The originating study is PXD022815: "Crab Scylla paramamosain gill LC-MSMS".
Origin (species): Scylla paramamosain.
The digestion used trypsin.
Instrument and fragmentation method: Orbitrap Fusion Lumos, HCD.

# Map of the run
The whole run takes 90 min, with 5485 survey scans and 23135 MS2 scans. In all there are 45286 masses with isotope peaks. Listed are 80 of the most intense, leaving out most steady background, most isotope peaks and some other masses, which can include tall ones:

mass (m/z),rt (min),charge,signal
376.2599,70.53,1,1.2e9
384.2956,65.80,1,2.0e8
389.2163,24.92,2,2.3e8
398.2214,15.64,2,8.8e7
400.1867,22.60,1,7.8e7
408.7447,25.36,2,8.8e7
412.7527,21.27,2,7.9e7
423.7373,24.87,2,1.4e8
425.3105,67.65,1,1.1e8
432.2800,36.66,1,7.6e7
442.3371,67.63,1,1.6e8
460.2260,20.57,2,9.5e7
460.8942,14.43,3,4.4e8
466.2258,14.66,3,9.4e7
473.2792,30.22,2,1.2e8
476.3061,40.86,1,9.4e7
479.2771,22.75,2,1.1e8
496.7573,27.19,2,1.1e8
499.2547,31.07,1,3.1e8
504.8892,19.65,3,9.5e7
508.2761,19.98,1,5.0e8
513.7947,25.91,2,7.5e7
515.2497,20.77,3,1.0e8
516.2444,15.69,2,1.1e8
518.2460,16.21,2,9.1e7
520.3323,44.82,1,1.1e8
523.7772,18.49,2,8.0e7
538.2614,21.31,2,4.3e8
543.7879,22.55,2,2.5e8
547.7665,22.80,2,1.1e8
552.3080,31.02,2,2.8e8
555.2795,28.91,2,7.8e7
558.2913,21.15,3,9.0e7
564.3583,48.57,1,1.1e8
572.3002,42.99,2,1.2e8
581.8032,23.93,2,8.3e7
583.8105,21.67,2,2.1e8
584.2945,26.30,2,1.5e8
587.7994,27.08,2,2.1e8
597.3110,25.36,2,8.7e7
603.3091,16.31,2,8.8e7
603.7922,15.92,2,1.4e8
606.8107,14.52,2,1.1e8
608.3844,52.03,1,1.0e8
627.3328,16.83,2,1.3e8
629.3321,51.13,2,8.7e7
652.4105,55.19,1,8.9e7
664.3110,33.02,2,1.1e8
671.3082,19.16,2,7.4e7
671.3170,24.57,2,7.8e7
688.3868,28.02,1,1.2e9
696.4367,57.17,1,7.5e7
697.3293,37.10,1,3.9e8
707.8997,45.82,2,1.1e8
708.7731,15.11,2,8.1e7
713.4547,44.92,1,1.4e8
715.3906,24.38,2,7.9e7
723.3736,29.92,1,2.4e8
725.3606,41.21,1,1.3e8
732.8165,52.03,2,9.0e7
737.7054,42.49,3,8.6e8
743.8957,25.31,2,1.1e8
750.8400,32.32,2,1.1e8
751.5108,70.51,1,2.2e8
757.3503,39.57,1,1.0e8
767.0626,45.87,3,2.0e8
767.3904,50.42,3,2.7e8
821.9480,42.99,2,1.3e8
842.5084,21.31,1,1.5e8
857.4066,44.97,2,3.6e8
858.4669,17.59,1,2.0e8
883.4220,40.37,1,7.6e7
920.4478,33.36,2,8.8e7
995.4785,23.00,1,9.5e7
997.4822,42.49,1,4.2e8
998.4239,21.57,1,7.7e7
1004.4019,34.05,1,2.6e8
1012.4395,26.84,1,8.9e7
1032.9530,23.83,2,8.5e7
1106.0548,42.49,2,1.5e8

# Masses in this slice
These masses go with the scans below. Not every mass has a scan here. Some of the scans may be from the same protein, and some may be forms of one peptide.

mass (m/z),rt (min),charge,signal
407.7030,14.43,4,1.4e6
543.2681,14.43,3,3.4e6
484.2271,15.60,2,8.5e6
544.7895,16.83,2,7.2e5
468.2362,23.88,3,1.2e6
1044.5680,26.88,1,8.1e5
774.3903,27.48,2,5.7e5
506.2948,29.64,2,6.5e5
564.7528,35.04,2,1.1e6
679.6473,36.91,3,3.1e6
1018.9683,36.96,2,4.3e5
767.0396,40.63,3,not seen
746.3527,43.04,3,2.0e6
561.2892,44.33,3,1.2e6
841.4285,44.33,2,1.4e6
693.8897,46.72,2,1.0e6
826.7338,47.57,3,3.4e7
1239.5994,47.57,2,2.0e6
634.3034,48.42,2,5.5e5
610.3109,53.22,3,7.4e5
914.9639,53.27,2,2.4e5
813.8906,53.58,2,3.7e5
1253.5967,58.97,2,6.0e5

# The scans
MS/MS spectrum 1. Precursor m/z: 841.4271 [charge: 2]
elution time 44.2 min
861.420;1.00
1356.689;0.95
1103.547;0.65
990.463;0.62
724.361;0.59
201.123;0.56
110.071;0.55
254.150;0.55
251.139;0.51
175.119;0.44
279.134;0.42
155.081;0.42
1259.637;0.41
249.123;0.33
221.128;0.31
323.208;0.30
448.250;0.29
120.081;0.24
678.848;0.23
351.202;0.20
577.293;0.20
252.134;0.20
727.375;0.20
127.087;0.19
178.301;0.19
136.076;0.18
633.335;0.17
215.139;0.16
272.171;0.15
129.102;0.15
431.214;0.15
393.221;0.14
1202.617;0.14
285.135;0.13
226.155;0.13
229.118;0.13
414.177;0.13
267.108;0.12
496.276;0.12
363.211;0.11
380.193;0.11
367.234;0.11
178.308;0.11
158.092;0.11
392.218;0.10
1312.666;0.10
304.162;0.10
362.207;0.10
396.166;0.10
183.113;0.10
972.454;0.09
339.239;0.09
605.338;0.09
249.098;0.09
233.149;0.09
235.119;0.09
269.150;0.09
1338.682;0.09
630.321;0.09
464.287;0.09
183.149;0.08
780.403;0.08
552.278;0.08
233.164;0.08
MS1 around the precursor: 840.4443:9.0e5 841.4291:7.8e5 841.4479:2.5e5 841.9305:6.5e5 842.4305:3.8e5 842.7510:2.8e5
Assigned peaks: y1 at 175.119, y4 at 448.250, y5 at 577.293, y6 at 724.361, y7 at 861.420, y7++ at 431.214, y8 at 990.463, y9 at 1103.547, y9++ at 552.278, y10 at 1202.617, y11 at 1259.637, y11++ at 630.321, y12 at 1356.689, y12++ at 678.848, y13++ at 727.375, b2 at 229.118, y1-NH3 at 158.092, y8-H2O at 972.454, y12-H2O at 1338.682, a2 at 201.123, int(PG-CO) at 127.087, int(PG) at 155.081, int(EH-H2O) at 249.098, int(PPG) at 252.134, int(PGV) at 254.150, int(EH) at 267.108, int(HF) at 285.135, int(PPGV) at 351.202, int(PGVL) at 367.234, int(LEH) at 380.193, int(EHF-H2O) at 396.166, int(EHF) at 414.177, int(PPGVL) at 464.287, int(PGVLE) at 496.276, int(PGVLEH) at 633.335, imm H at 110.071, imm F at 120.081
Interpretation: DLPPGVLEHFETATR 0.99

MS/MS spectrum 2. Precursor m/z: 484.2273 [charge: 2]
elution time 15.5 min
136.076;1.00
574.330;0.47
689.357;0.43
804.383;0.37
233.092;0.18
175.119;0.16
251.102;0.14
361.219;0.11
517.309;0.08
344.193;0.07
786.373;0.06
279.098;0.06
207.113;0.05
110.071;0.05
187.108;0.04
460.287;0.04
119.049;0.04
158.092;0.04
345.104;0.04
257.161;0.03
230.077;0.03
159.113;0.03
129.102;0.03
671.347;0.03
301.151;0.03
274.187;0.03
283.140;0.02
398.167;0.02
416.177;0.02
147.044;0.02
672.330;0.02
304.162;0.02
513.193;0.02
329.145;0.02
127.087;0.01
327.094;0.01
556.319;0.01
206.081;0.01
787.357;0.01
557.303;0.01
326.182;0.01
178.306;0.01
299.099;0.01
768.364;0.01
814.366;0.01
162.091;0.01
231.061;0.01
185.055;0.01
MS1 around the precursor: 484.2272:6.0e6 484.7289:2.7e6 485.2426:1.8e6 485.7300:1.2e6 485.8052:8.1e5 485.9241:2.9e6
Assigned peaks: y1 at 175.119, y2 at 274.187, y3 at 361.219, y4 at 460.287, y5 at 517.309, y6 at 574.330, y7 at 689.357, y8 at 804.383, b2 at 279.098, y1-NH3 at 158.092, y2-NH3 at 257.161, y3-NH3 at 344.193, y6-H2O at 556.319, y6-NH3 at 557.303, y7-H2O at 671.347, y7-NH3 at 672.330, y8-H2O at 786.373, y8-NH3 at 787.357, a2 at 251.102, int(VS-CO) at 159.113, int(VS) at 187.108, int(DGG) at 230.077, int(DD) at 231.061, int(GGVS) at 301.151, int(DGGV) at 329.145, int(DDGG) at 345.104, imm Y at 136.076
Interpretation: YDDGGVSVR 0.99

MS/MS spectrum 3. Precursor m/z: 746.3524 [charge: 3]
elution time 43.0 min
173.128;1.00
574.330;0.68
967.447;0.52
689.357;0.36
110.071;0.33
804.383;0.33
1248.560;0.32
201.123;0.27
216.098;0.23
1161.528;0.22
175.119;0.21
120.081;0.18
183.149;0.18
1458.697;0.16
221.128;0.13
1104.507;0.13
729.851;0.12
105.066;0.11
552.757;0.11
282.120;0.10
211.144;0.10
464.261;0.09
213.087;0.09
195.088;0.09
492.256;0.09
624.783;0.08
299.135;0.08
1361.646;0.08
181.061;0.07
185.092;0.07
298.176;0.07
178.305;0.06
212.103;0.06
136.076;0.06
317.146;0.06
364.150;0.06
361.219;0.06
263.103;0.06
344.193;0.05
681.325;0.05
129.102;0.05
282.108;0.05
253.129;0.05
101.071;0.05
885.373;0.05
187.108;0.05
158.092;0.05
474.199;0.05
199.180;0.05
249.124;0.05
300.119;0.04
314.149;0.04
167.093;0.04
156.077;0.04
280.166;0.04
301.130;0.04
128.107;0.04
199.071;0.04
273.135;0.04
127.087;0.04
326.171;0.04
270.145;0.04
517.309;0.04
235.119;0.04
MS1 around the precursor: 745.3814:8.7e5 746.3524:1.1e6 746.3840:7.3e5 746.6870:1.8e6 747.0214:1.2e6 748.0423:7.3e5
Relative to scan 2, the neutral mass is about 1269.60 Da heavier. Shared peaks include that scan's y1, y3, y5, y6, y7 and y8.
Assigned peaks: y1 at 175.119, y3 at 361.219, y5 at 517.309, y6 at 574.330, y7 at 689.357, y8 at 804.383, y9 at 967.447, y10 at 1104.507, y10++ at 552.757, y11 at 1161.528, y12 at 1248.560, y12++ at 624.783, y13 at 1361.646, y13++ at 681.325, y14 at 1458.697, y14++ at 729.851, b2 at 201.123, y1-NH3 at 158.092, y3-NH3 at 344.193, b3-H2O at 270.145, a2 at 173.128, int(GH-CO) at 167.093, int(PL-CO) at 183.149, int(DP-CO) at 185.092, int(VS) at 187.108, int(GH) at 195.088, int(PL) at 211.144, int(DP) at 213.087, int(SQ) at 216.098, int(TF-CO) at 221.128, int(TF) at 249.124, int(FD) at 263.103, int(HY-CO) at 273.135, int(PLS-H2O) at 280.166, int(SGH) at 282.120, int(PLS) at 298.176, int(SQT-H2O) at 299.135, int(HY) at 301.130, int(SQT) at 317.146, int(DPL) at 326.171, int(TFD) at 364.150, int(PLSGH) at 492.256, imm Q at 101.071, imm H at 110.071, imm F at 120.081, imm Y at 136.076
Interpretation: SLSQTFDPLSGHYDDGGVSVR 0.99

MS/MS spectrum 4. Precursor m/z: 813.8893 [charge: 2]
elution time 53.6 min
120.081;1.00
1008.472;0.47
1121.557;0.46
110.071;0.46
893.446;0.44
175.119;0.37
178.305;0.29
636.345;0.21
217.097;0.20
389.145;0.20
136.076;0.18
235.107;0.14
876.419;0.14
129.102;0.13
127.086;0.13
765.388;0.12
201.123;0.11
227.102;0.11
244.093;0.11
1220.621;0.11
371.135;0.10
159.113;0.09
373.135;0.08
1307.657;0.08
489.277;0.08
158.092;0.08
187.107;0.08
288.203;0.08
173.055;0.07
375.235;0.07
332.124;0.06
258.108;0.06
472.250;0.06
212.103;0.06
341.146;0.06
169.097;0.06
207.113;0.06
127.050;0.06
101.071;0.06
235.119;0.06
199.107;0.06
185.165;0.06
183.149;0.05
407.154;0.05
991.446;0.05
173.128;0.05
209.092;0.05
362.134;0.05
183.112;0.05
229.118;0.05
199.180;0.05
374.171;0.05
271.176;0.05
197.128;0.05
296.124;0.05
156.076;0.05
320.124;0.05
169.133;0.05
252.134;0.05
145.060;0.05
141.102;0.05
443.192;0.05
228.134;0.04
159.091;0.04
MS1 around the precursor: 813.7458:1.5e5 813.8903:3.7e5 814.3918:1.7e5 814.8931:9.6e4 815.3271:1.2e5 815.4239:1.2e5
Assigned peaks: y1 at 175.119, y2 at 288.203, y3 at 375.235, y4 at 489.277, y5 at 636.345, y6 at 765.388, y7 at 893.446, y8 at 1008.472, y9 at 1121.557, y10 at 1220.621, y11 at 1307.657, b2 at 173.055, b3 at 320.124, b4 at 407.154, y1-NH3 at 158.092, y2-NH3 at 271.176, y4-NH3 at 472.250, y7-NH3 at 876.419, b4-H2O at 389.145, a2 at 145.060, int(SV-CO) at 159.113, int(SV-H2O) at 169.097, int(SI-CO) at 173.128, int(SI-H2O) at 183.112, int(SV) at 187.107, int(SI) at 201.123, int(FS-CO) at 207.113, int(FS-H2O) at 217.097, int(ID) at 229.118, int(FS) at 235.107, int(DQ) at 244.093, int(QE) at 258.108, int(DQE) at 373.135, imm Q at 101.071, imm F at 120.081
Interpretation: GDFSVIDQEFNSIR 0.99

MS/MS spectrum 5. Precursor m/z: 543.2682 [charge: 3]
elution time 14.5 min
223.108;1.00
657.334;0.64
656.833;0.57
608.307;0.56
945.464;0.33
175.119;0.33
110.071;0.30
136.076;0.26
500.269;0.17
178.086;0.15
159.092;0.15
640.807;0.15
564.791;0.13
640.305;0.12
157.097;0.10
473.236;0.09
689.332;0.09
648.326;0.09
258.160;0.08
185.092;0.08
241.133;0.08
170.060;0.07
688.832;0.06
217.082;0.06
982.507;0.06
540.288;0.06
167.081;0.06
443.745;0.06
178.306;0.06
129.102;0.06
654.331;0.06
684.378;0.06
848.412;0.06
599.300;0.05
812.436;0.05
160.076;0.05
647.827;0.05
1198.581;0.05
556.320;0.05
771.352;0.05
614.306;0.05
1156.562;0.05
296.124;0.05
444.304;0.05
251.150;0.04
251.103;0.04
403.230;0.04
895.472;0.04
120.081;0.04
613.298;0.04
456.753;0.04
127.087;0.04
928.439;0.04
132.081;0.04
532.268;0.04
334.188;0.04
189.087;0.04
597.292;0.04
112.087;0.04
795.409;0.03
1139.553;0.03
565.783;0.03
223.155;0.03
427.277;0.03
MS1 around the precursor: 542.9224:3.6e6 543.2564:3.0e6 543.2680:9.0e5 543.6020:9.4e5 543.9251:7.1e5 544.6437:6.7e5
Assigned peaks: y1 at 175.119, y3 at 403.230, y4 at 540.288, y5 at 654.331, y7 at 848.412, y8 at 945.464, y8++ at 473.236, y8-NH3 at 928.439, a2 at 258.160, imm H at 110.071, imm R-NH3 at 112.087, imm W at 159.092
Interpretation: WVM[Oxidation]LHPGHNHLDR 0.99

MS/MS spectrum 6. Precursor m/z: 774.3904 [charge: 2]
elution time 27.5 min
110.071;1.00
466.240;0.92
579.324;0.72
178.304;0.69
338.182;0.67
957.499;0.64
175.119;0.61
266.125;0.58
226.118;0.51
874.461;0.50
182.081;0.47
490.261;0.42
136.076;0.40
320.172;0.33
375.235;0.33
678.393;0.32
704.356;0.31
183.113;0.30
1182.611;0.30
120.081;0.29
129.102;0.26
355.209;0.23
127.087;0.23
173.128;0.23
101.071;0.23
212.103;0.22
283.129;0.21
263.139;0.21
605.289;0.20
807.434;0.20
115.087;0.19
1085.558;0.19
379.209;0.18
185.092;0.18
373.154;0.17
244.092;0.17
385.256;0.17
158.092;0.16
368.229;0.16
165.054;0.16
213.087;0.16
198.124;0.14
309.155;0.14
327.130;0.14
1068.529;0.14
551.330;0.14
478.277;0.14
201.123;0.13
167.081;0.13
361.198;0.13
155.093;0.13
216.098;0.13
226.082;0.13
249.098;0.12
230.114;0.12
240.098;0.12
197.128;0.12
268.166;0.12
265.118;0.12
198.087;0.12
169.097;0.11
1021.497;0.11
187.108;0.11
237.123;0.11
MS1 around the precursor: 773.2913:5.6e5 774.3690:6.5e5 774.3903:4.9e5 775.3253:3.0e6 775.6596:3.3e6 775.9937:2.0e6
Assigned peaks: y1 at 175.119, y3 at 375.235, y4 at 490.261, y5 at 605.289, y6 at 704.356, y8 at 874.461, y9 at 1021.497, b2 at 201.123, y1-NH3 at 158.092, y9-CH4SO at 957.499, y10-CH4SO at 1085.558, y11-CH4SO at 1182.611, b2-H2O at 183.113, a2 at 173.128, imm Q at 101.071
Interpretation: VTTPQM[Oxidation]VAVDDVTR 0.99

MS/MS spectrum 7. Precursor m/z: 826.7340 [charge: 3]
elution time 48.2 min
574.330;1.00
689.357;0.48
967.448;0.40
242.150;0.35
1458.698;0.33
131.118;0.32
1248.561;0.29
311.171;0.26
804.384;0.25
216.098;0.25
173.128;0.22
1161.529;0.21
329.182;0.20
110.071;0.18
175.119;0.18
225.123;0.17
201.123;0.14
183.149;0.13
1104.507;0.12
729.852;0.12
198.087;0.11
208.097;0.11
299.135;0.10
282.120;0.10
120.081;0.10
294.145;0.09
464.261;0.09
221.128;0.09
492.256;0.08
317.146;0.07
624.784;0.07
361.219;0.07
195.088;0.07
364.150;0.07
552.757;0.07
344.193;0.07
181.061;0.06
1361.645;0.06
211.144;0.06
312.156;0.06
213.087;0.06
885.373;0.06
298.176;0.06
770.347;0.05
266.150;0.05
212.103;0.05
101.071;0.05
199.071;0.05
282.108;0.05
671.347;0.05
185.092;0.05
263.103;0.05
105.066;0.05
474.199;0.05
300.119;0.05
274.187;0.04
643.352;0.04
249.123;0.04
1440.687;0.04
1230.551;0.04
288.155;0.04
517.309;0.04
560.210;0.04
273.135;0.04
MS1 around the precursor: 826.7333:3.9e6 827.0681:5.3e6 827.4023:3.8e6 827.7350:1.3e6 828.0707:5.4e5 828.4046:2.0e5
Against scan 3, the neutral mass is about 241.14 Da heavier. The peaks in common include scan 3's y10, y10++, y11, y12, y12++, y13, y14 and y14++.
Assigned peaks: y1 at 175.119, y2 at 274.187, y3 at 361.219, y5 at 517.309, y6 at 574.330, y7 at 689.357, y8 at 804.384, y9 at 967.448, y10 at 1104.507, y10++ at 552.757, y11 at 1161.529, y12 at 1248.561, y12++ at 624.784, y13 at 1361.645, y14 at 1458.698, y14++ at 729.852, b2 at 242.150, b3 at 329.182, y3-NH3 at 344.193, y7-H2O at 671.347, y12-H2O at 1230.551, y14-H2O at 1440.687, b2-NH3 at 225.123, b3-H2O at 311.171, b3-NH3 at 312.156, int(SL-CO) at 173.128, int(PL-CO) at 183.149, int(DP-CO) at 185.092, int(GH) at 195.088, int(QS-H2O) at 198.087, int(SL) at 201.123, int(PL) at 211.144, int(DP) at 213.087, int(QS) at 216.098, int(TF-CO) at 221.128, int(TF) at 249.123, int(FD) at 263.103, int(SGH) at 282.120, int(SLS) at 288.155, int(PLS) at 298.176, int(SQT-H2O) at 299.135, int(SQT) at 317.146, int(TFD) at 364.150, int(PLSGH) at 492.256, imm Q at 101.071, imm H at 110.071, imm F at 120.081
Interpretation: LQSLSQTFDPLSGHYDDGGVSVR 0.99

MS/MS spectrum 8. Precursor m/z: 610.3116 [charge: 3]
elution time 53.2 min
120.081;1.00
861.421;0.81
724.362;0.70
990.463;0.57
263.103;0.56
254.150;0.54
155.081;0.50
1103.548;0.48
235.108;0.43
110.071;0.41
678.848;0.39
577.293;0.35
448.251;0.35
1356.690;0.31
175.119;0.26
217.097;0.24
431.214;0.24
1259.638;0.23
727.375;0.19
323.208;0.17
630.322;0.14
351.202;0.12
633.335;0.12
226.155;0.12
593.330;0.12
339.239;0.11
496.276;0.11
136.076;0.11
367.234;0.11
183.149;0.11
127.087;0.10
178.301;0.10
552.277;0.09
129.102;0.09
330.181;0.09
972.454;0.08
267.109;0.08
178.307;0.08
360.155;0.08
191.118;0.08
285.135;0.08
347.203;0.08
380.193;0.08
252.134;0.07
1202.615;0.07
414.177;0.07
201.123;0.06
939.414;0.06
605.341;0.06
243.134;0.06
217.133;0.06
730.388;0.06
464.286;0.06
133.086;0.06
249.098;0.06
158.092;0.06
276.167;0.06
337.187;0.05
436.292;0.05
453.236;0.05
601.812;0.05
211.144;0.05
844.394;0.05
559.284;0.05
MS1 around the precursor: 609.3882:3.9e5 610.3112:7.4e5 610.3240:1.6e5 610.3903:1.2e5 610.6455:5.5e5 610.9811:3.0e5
Compared with scan 1, this peptide measures about 147.07 Da heavier. The peaks in common include that scan's y9, y9++, y10, y11, y11++, y12, y12++ and y13++.
Assigned peaks: y1 at 175.119, y2 at 276.167, y3 at 347.203, y4 at 448.251, y5 at 577.293, y6 at 724.362, y7 at 861.421, y7++ at 431.214, y8 at 990.463, y9 at 1103.548, y9++ at 552.277, y10 at 1202.615, y10++ at 601.812, y11 at 1259.638, y11++ at 630.322, y12 at 1356.690, y12++ at 678.848, y13++ at 727.375, b2 at 263.103, y1-NH3 at 158.092, y3-NH3 at 330.181, y5-H2O at 559.284, y7-NH3 at 844.394, y8-H2O at 972.454, a2 at 235.108, int(PG-CO) at 127.087, int(PG) at 155.081, int(LP-CO) at 183.149, int(LP) at 211.144, int(LE) at 243.134, int(EH-H2O) at 249.098, int(PPG) at 252.134, int(PGV) at 254.150, int(EH) at 267.109, int(HF) at 285.135, int(PPGV) at 351.202, int(PGVL) at 367.234, int(LEH) at 380.193, int(EHF) at 414.177, int(PPGVL) at 464.286, int(PGVLE) at 496.276, int(PPGVLE) at 593.330, int(PGVLEH) at 633.335, imm H at 110.071, imm F at 120.081
Interpretation: FDLPPGVLEHFETATR 0.99

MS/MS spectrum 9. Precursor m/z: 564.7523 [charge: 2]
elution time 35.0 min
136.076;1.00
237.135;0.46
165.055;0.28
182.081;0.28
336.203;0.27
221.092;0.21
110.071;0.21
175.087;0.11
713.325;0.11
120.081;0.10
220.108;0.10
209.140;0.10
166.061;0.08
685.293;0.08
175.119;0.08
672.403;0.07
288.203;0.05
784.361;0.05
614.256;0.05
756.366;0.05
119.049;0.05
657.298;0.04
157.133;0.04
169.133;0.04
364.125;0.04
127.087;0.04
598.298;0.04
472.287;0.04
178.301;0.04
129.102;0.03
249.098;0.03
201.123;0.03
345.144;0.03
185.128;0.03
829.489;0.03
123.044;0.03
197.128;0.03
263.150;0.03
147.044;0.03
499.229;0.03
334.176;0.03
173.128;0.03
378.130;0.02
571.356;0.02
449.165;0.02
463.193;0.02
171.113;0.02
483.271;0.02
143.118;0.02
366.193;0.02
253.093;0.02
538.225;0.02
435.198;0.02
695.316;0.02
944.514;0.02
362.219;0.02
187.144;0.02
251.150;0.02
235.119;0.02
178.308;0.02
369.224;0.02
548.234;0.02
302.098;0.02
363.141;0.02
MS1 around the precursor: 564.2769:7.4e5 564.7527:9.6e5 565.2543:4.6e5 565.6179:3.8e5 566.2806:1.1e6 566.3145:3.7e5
Assigned peaks: y1 at 182.081, y2 at 345.144, b2 at 237.135, b3 at 336.203, b4 at 483.271, b5 at 598.298, b6 at 713.325, b7 at 784.361, b6-H2O at 695.316, a2 at 209.140, a7 at 756.366, int(DDA) at 302.098, int(FDD) at 378.130, int(FDDA) at 449.165, int(HVFD) at 499.229, imm H at 110.071, imm F at 120.081, imm Y at 136.076
Interpretation: VHVFDDAYY 0.99

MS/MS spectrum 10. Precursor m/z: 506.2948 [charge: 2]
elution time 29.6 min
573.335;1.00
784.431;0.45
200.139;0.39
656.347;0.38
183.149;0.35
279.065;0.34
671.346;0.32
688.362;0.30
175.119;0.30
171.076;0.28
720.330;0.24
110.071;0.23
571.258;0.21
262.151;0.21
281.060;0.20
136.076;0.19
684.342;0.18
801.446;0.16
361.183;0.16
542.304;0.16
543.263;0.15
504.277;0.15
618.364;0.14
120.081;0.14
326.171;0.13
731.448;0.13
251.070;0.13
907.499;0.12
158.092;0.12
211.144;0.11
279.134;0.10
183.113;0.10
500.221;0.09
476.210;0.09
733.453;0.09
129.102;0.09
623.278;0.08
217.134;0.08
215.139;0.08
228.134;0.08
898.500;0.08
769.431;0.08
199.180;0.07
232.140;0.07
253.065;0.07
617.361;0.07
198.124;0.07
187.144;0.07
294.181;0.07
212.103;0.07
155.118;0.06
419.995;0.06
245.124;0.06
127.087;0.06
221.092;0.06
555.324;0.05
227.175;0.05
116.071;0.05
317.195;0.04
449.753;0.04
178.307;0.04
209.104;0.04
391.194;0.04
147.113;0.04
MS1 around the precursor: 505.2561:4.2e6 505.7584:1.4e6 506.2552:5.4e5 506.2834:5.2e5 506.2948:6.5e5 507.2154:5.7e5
Assigned peaks: y1 at 175.119, y2 at 262.151, y5 at 573.335, y6 at 688.362, y7 at 801.446, y8 at 898.500, y8++ at 449.753, b2 at 211.144, y1-NH3 at 158.092, y2-NH3 at 245.124, y5-H2O at 555.324, a2 at 183.149, int(PID) at 326.171
Interpretation: IPIDPTLSR 0.99

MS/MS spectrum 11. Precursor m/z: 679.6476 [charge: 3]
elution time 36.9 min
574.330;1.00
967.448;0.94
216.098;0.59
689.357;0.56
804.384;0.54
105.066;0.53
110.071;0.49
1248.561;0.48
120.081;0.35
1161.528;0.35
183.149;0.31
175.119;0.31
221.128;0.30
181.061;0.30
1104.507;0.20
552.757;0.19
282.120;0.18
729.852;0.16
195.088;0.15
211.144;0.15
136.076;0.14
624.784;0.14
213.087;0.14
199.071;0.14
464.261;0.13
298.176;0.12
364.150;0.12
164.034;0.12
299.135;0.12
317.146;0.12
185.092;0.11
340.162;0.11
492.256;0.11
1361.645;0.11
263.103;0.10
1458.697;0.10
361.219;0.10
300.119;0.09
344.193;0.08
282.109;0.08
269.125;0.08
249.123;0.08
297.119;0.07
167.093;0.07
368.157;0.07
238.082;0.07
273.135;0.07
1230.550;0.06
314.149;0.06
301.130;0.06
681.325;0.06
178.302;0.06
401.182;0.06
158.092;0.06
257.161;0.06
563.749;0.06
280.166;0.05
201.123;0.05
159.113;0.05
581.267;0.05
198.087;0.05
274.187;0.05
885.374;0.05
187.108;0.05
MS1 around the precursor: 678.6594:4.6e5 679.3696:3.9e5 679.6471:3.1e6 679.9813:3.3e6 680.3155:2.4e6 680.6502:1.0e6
Against scan 3, this peptide measures about 200.11 Da lighter. Recurring here: that scan's y10++, y11, y12, y12++, y13, y13++, y14 and y14++.
Assigned peaks: y1 at 175.119, y2 at 274.187, y3 at 361.219, y6 at 574.330, y7 at 689.357, y8 at 804.384, y9 at 967.448, y10 at 1104.507, y10++ at 552.757, y11 at 1161.528, y11++ at 581.267, y12 at 1248.561, y12++ at 624.784, y13 at 1361.645, y13++ at 681.325, y14 at 1458.697, y14++ at 729.852, b2 at 216.098, b3 at 317.146, y1-NH3 at 158.092, y2-NH3 at 257.161, y3-NH3 at 344.193, y12-H2O at 1230.550, b2-H2O at 198.087, b2-NH3 at 199.071, b3-H2O at 299.135, b3-NH3 at 300.119, int(VS-CO) at 159.113, int(GH-CO) at 167.093, int(PL-CO) at 183.149, int(DP-CO) at 185.092, int(VS) at 187.108, int(GH) at 195.088, int(LS) at 201.123, int(PL) at 211.144, int(DP) at 213.087, int(TF-CO) at 221.128, int(TF) at 249.123, int(FD) at 263.103, int(HY-CO) at 273.135, int(PLS-H2O) at 280.166, int(SGH) at 282.120, int(PLS) at 298.176, int(HY) at 301.130, int(TFD) at 364.150, int(PLSGH) at 492.256, imm H at 110.071, imm F at 120.081, imm Y at 136.076
Interpretation: SQTFDPLSGHYDDGGVSVR 0.99

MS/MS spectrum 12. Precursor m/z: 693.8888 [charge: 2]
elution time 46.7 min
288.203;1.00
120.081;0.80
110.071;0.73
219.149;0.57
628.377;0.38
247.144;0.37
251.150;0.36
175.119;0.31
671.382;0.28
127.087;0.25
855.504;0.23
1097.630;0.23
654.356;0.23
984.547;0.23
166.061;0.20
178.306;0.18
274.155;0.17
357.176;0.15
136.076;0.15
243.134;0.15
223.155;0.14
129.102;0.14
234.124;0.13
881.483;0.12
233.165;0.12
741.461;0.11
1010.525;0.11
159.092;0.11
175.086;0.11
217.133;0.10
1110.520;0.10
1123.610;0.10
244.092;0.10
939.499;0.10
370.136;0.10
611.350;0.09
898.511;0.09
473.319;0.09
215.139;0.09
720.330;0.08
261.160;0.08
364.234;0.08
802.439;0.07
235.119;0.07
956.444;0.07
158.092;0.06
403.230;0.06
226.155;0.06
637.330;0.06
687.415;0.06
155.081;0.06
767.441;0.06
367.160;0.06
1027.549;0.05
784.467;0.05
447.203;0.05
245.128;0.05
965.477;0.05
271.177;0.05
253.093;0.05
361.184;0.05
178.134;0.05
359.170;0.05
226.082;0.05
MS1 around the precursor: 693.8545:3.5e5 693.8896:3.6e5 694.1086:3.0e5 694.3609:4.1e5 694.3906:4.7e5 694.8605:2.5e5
Assigned peaks: y1 at 175.119, y2 at 288.203, y3 at 403.230, y5 at 671.382, y6 at 784.467, y7 at 898.511, y8 at 1027.549, b2 at 247.144, b8 at 984.547, y1-NH3 at 158.092, y2-NH3 at 271.177, y5-NH3 at 654.356, y6-NH3 at 767.441, y7-NH3 at 881.483, y8-NH3 at 1010.525, y9-NH3 at 1123.610, a2 at 219.149, int(LE-CO) at 215.139, int(EN-H2O) at 226.082, int(FL-CO) at 233.165, int(LE) at 243.134, int(EN) at 244.092, int(FL) at 261.160, int(LEN) at 357.176, imm F at 120.081
Interpretation: VFLENLPK[Carbamyl]DIR 0.85

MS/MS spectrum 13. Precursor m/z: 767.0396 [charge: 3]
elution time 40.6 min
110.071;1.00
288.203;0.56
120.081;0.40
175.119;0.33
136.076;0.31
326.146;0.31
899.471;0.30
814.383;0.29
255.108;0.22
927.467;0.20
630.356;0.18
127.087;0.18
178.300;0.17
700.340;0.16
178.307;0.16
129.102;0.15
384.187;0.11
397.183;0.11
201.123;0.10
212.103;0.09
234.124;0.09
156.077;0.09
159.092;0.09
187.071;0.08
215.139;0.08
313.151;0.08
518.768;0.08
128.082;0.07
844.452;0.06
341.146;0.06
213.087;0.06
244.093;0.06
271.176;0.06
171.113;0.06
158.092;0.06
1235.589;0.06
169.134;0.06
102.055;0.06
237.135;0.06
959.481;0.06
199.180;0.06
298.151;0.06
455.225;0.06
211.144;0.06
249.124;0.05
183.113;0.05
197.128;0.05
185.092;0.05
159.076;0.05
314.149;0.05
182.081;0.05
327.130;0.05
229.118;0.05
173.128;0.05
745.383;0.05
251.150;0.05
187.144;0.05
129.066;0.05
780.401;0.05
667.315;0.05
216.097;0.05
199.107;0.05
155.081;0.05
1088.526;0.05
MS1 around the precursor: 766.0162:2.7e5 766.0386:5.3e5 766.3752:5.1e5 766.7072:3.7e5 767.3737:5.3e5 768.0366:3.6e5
Assigned peaks: y1 at 175.119, y2 at 288.203, y6 at 630.356, y7 at 745.383, y8 at 844.452, y9 at 959.481, y10 at 1088.526, y11 at 1235.589, b6 at 700.340, b7 at 814.383, b8 at 927.467, y1-NH3 at 158.092, y2-NH3 at 271.176, b3-H2O at 314.149, a8 at 899.471, int(AD-CO) at 159.076, int(VA) at 171.113, int(PS) at 185.092, int(AD) at 187.071, int(DI-CO) at 201.123, int(PD) at 213.087, int(DI) at 229.118, int(IH) at 251.150, int(PDN) at 327.130, int(PSRPDN) at 667.315, imm E at 102.055, imm H at 110.071, imm F at 120.081
Interpretation: FPSRPDNIHFEDVDGVADIR 0.99

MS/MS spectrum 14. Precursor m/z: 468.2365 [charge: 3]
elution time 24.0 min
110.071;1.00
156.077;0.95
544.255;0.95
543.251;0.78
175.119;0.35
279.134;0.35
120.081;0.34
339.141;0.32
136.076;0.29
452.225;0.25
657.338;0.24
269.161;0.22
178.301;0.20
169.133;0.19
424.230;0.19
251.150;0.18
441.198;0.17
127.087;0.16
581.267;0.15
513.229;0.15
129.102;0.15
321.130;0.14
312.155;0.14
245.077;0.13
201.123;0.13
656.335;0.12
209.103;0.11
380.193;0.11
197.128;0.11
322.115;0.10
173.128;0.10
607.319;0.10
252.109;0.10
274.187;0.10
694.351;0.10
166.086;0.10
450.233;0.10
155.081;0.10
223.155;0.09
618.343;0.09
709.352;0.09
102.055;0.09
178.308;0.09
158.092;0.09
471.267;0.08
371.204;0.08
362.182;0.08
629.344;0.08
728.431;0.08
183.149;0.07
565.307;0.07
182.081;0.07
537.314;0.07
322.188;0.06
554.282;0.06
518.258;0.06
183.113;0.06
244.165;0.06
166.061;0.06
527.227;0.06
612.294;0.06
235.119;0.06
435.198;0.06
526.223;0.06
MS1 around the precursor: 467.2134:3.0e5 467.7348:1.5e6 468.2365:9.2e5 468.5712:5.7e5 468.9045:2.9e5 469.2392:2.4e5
Assigned peaks: y1 at 156.077, y2 at 269.161, y4 at 513.229, y5 at 612.294, y6 at 709.352, b2 at 201.123, b4 at 452.225, b5 at 565.307, b6 at 694.351, y2-H2O at 251.150, y3-H2O at 380.193, b2-H2O at 183.113, b4-NH3 at 435.198, a2 at 173.128, a4 at 424.230, a5 at 537.314, int(PVD) at 312.155, int(SNH-H2O) at 321.130, int(SNH) at 339.141, int(EPVD) at 441.198, int(PVDEL) at 554.282, imm E at 102.055, imm H at 110.071
Interpretation: LSNHLEPVDELH 0.99

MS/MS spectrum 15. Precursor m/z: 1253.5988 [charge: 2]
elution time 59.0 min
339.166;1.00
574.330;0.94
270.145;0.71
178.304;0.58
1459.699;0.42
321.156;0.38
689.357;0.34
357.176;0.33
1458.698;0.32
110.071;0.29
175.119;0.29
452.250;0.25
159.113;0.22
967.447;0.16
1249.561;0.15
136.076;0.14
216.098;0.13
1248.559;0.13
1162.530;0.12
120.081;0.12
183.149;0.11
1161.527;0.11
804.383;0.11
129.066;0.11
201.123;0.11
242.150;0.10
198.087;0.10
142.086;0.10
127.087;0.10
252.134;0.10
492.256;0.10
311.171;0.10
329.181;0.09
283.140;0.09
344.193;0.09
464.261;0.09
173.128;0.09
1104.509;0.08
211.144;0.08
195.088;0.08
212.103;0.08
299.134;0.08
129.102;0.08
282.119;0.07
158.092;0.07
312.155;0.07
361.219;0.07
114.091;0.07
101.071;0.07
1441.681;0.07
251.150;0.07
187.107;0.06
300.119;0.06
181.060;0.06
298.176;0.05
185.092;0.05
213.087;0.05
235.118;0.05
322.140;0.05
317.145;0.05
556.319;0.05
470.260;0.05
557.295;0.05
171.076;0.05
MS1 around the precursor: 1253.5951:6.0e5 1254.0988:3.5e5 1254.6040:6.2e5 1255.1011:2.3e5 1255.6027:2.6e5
Relative to scan 7, the neutral mass is about 28.00 Da heavier. The peaks in common include that scan's y6, y7, y8, y9, y10, y11, y12 and y14. Moved by the same mass: that scan's b2 to 270.145, b3 to 357.176.
Assigned peaks: y1 at 175.119, y3 at 361.219, y6 at 574.330, y7 at 689.357, y8 at 804.383, y9 at 967.447, y10 at 1104.509, y11 at 1161.527, y12 at 1248.559, y14 at 1458.698, b1 at 142.086, b2 at 270.145, b3 at 357.176, b4 at 470.260, b5 at 557.295, y1-NH3 at 158.092, y3-NH3 at 344.193, y6-H2O at 556.319, y14-NH3 at 1441.681, b2-H2O at 252.134, b3-H2O at 339.166, b4-H2O at 452.250, a1 at 114.091, a2 at 242.150, a3 at 329.181, int(VS-CO) at 159.113, int(SL-CO) at 173.128, int(PL-CO) at 183.149, int(DP-CO) at 185.092, int(VS) at 187.107, int(GH) at 195.088, int(QS-H2O) at 198.087, int(SL) at 201.123, int(PL) at 211.144, int(DP) at 213.087, int(QS) at 216.098, int(SGH) at 282.119, int(PLS) at 298.176, int(SQT-H2O) at 299.134, int(SQT) at 317.145, int(PLSGH) at 492.256, imm Q at 101.071, imm H at 110.071, imm F at 120.081, imm Y at 136.076, y11 isotope at 1162.530, y12 isotope at 1249.561, y14 isotope at 1459.699
Interpretation: [Formyl]-LQSLSQTFDPLSGHYDDGGVSVR 0.90

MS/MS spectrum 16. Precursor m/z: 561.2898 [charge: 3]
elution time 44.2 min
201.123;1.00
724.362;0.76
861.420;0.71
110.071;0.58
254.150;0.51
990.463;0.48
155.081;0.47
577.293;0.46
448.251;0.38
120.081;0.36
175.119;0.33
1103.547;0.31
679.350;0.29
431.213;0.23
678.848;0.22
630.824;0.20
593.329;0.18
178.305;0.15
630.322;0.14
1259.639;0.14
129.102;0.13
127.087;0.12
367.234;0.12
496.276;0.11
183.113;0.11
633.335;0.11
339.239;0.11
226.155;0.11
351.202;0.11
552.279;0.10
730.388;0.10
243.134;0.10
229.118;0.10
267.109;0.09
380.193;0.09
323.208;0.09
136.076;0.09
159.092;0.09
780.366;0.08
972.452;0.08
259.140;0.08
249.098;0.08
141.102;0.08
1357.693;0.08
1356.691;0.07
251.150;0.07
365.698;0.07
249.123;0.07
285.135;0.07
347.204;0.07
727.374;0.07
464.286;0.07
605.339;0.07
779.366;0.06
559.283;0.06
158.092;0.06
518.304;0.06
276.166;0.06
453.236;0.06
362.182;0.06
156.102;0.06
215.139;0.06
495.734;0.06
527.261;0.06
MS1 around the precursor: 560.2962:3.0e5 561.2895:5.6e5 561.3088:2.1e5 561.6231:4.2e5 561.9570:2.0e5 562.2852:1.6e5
The same neutral mass as scan 1, at another charge and at about the same time. The peaks in common include scan 1's y8, y9, y9++, y11, y11++, y12, y12++ and y13++.
Assigned peaks: y1 at 175.119, y2 at 276.166, y3 at 347.204, y4 at 448.251, y5 at 577.293, y6 at 724.362, y7 at 861.420, y7++ at 431.213, y8 at 990.463, y8++ at 495.734, y9 at 1103.547, y9++ at 552.279, y11 at 1259.639, y11++ at 630.322, y12 at 1356.691, y12++ at 678.848, y13++ at 727.374, b2 at 229.118, y1-NH3 at 158.092, y2-NH3 at 259.140, y5-H2O at 559.283, y8-H2O at 972.452, a2 at 201.123, int(PG-CO) at 127.087, int(PG) at 155.081, int(LE-CO) at 215.139, int(LE) at 243.134, int(EH-H2O) at 249.098, int(PGV) at 254.150, int(EH) at 267.109, int(HF) at 285.135, int(PPGV) at 351.202, int(LEH-H2O) at 362.182, int(PGVL) at 367.234, int(LEH) at 380.193, int(PPGVL) at 464.286, int(PGVLE) at 496.276, int(LEHF) at 527.261, int(PPGVLE) at 593.329, int(PGVLEH) at 633.335, imm H at 110.071, imm F at 120.081, y11++ isotope at 630.824, y12++ isotope at 679.350, y12 isotope at 1357.693
Interpretation: DLPPGVLEHFETATR 0.99

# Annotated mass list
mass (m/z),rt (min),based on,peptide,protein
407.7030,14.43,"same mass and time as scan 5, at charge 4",WVM[Oxidation]LHPGHNHLDR,Tyrosinase copper-binding domain-containing protein (A0AAW0T520)
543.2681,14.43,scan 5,WVM[Oxidation]LHPGHNHLDR,Tyrosinase copper-binding domain-containing protein (A0AAW0T520)
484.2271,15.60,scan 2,YDDGGVSVR,Tyrosinase copper-binding domain-containing protein (A0AAW0T520)
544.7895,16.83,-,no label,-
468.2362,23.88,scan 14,LSNHLEPVDELH,Tyrosinase copper-binding domain-containing protein (A0AAW0T520)
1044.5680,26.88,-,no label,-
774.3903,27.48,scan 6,VTTPQM[Oxidation]VAVDDVTR,Cytosolic Fe-S cluster assembly factor NUBP2 homolog (A0AAW0TTT4)
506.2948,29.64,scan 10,IPIDPTLSR,Cytosolic Fe-S cluster assembly factor NUBP2 homolog (A0AAW0TTT4)
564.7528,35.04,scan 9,VHVFDDAYY,Eukaryotic translation initiation factor 3 subunit I (A0AAW0SVH6)
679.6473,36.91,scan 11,SQTFDPLSGHYDDGGVSVR,Tyrosinase copper-binding domain-containing protein (A0AAW0T520)
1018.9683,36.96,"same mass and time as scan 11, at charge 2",SQTFDPLSGHYDDGGVSVR,Tyrosinase copper-binding domain-containing protein (A0AAW0T520)
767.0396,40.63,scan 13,FPSRPDNIHFEDVDGVADIR,Tyrosinase copper-binding domain-containing protein (A0AAW0T520)
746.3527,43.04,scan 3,SLSQTFDPLSGHYDDGGVSVR,Tyrosinase copper-binding domain-containing protein (A0AAW0T520)
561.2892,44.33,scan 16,DLPPGVLEHFETATR,Tyrosinase copper-binding domain-containing protein (A0AAW0T520)
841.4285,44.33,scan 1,DLPPGVLEHFETATR,Tyrosinase copper-binding domain-containing protein (A0AAW0T520)
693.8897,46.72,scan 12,VFLENLPK[Carbamyl]DIR,RRM domain-containing protein (A0AAW0US03)
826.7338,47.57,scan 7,LQSLSQTFDPLSGHYDDGGVSVR,Tyrosinase copper-binding domain-containing protein (A0AAW0T520)
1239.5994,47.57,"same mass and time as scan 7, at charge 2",LQSLSQTFDPLSGHYDDGGVSVR,Tyrosinase copper-binding domain-containing protein (A0AAW0T520)
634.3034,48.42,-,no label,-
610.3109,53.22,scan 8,FDLPPGVLEHFETATR,Tyrosinase copper-binding domain-containing protein (A0AAW0T520)
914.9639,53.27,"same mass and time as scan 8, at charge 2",FDLPPGVLEHFETATR,Tyrosinase copper-binding domain-containing protein (A0AAW0T520)
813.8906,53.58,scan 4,GDFSVIDQEFNSIR,SHSP domain-containing protein (A0AAW0V4Z8)
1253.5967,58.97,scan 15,[Formyl]-LQSLSQTFDPLSGHYDDGGVSVR,Tyrosinase copper-binding domain-containing protein (A0AAW0T520)

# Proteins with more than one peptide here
- Scans 1, 2, 3, 5, 7, 8, 11, 13, 14, 15 and 16: 9 peptides of Tyrosinase copper-binding domain-containing protein (O3P69_015327, A0AAW0T520). These scans cover residues 48-70, 253-264, 285-304, 378-393 and 526-538 of its 668 residues.
- Scans 6 and 10: 2 peptides of Cytosolic Fe-S cluster assembly factor NUBP2 homolog (O3P69_017036, A0AAW0TTT4). These scans cover residues 157-170 and 224-232 of its 272 residues.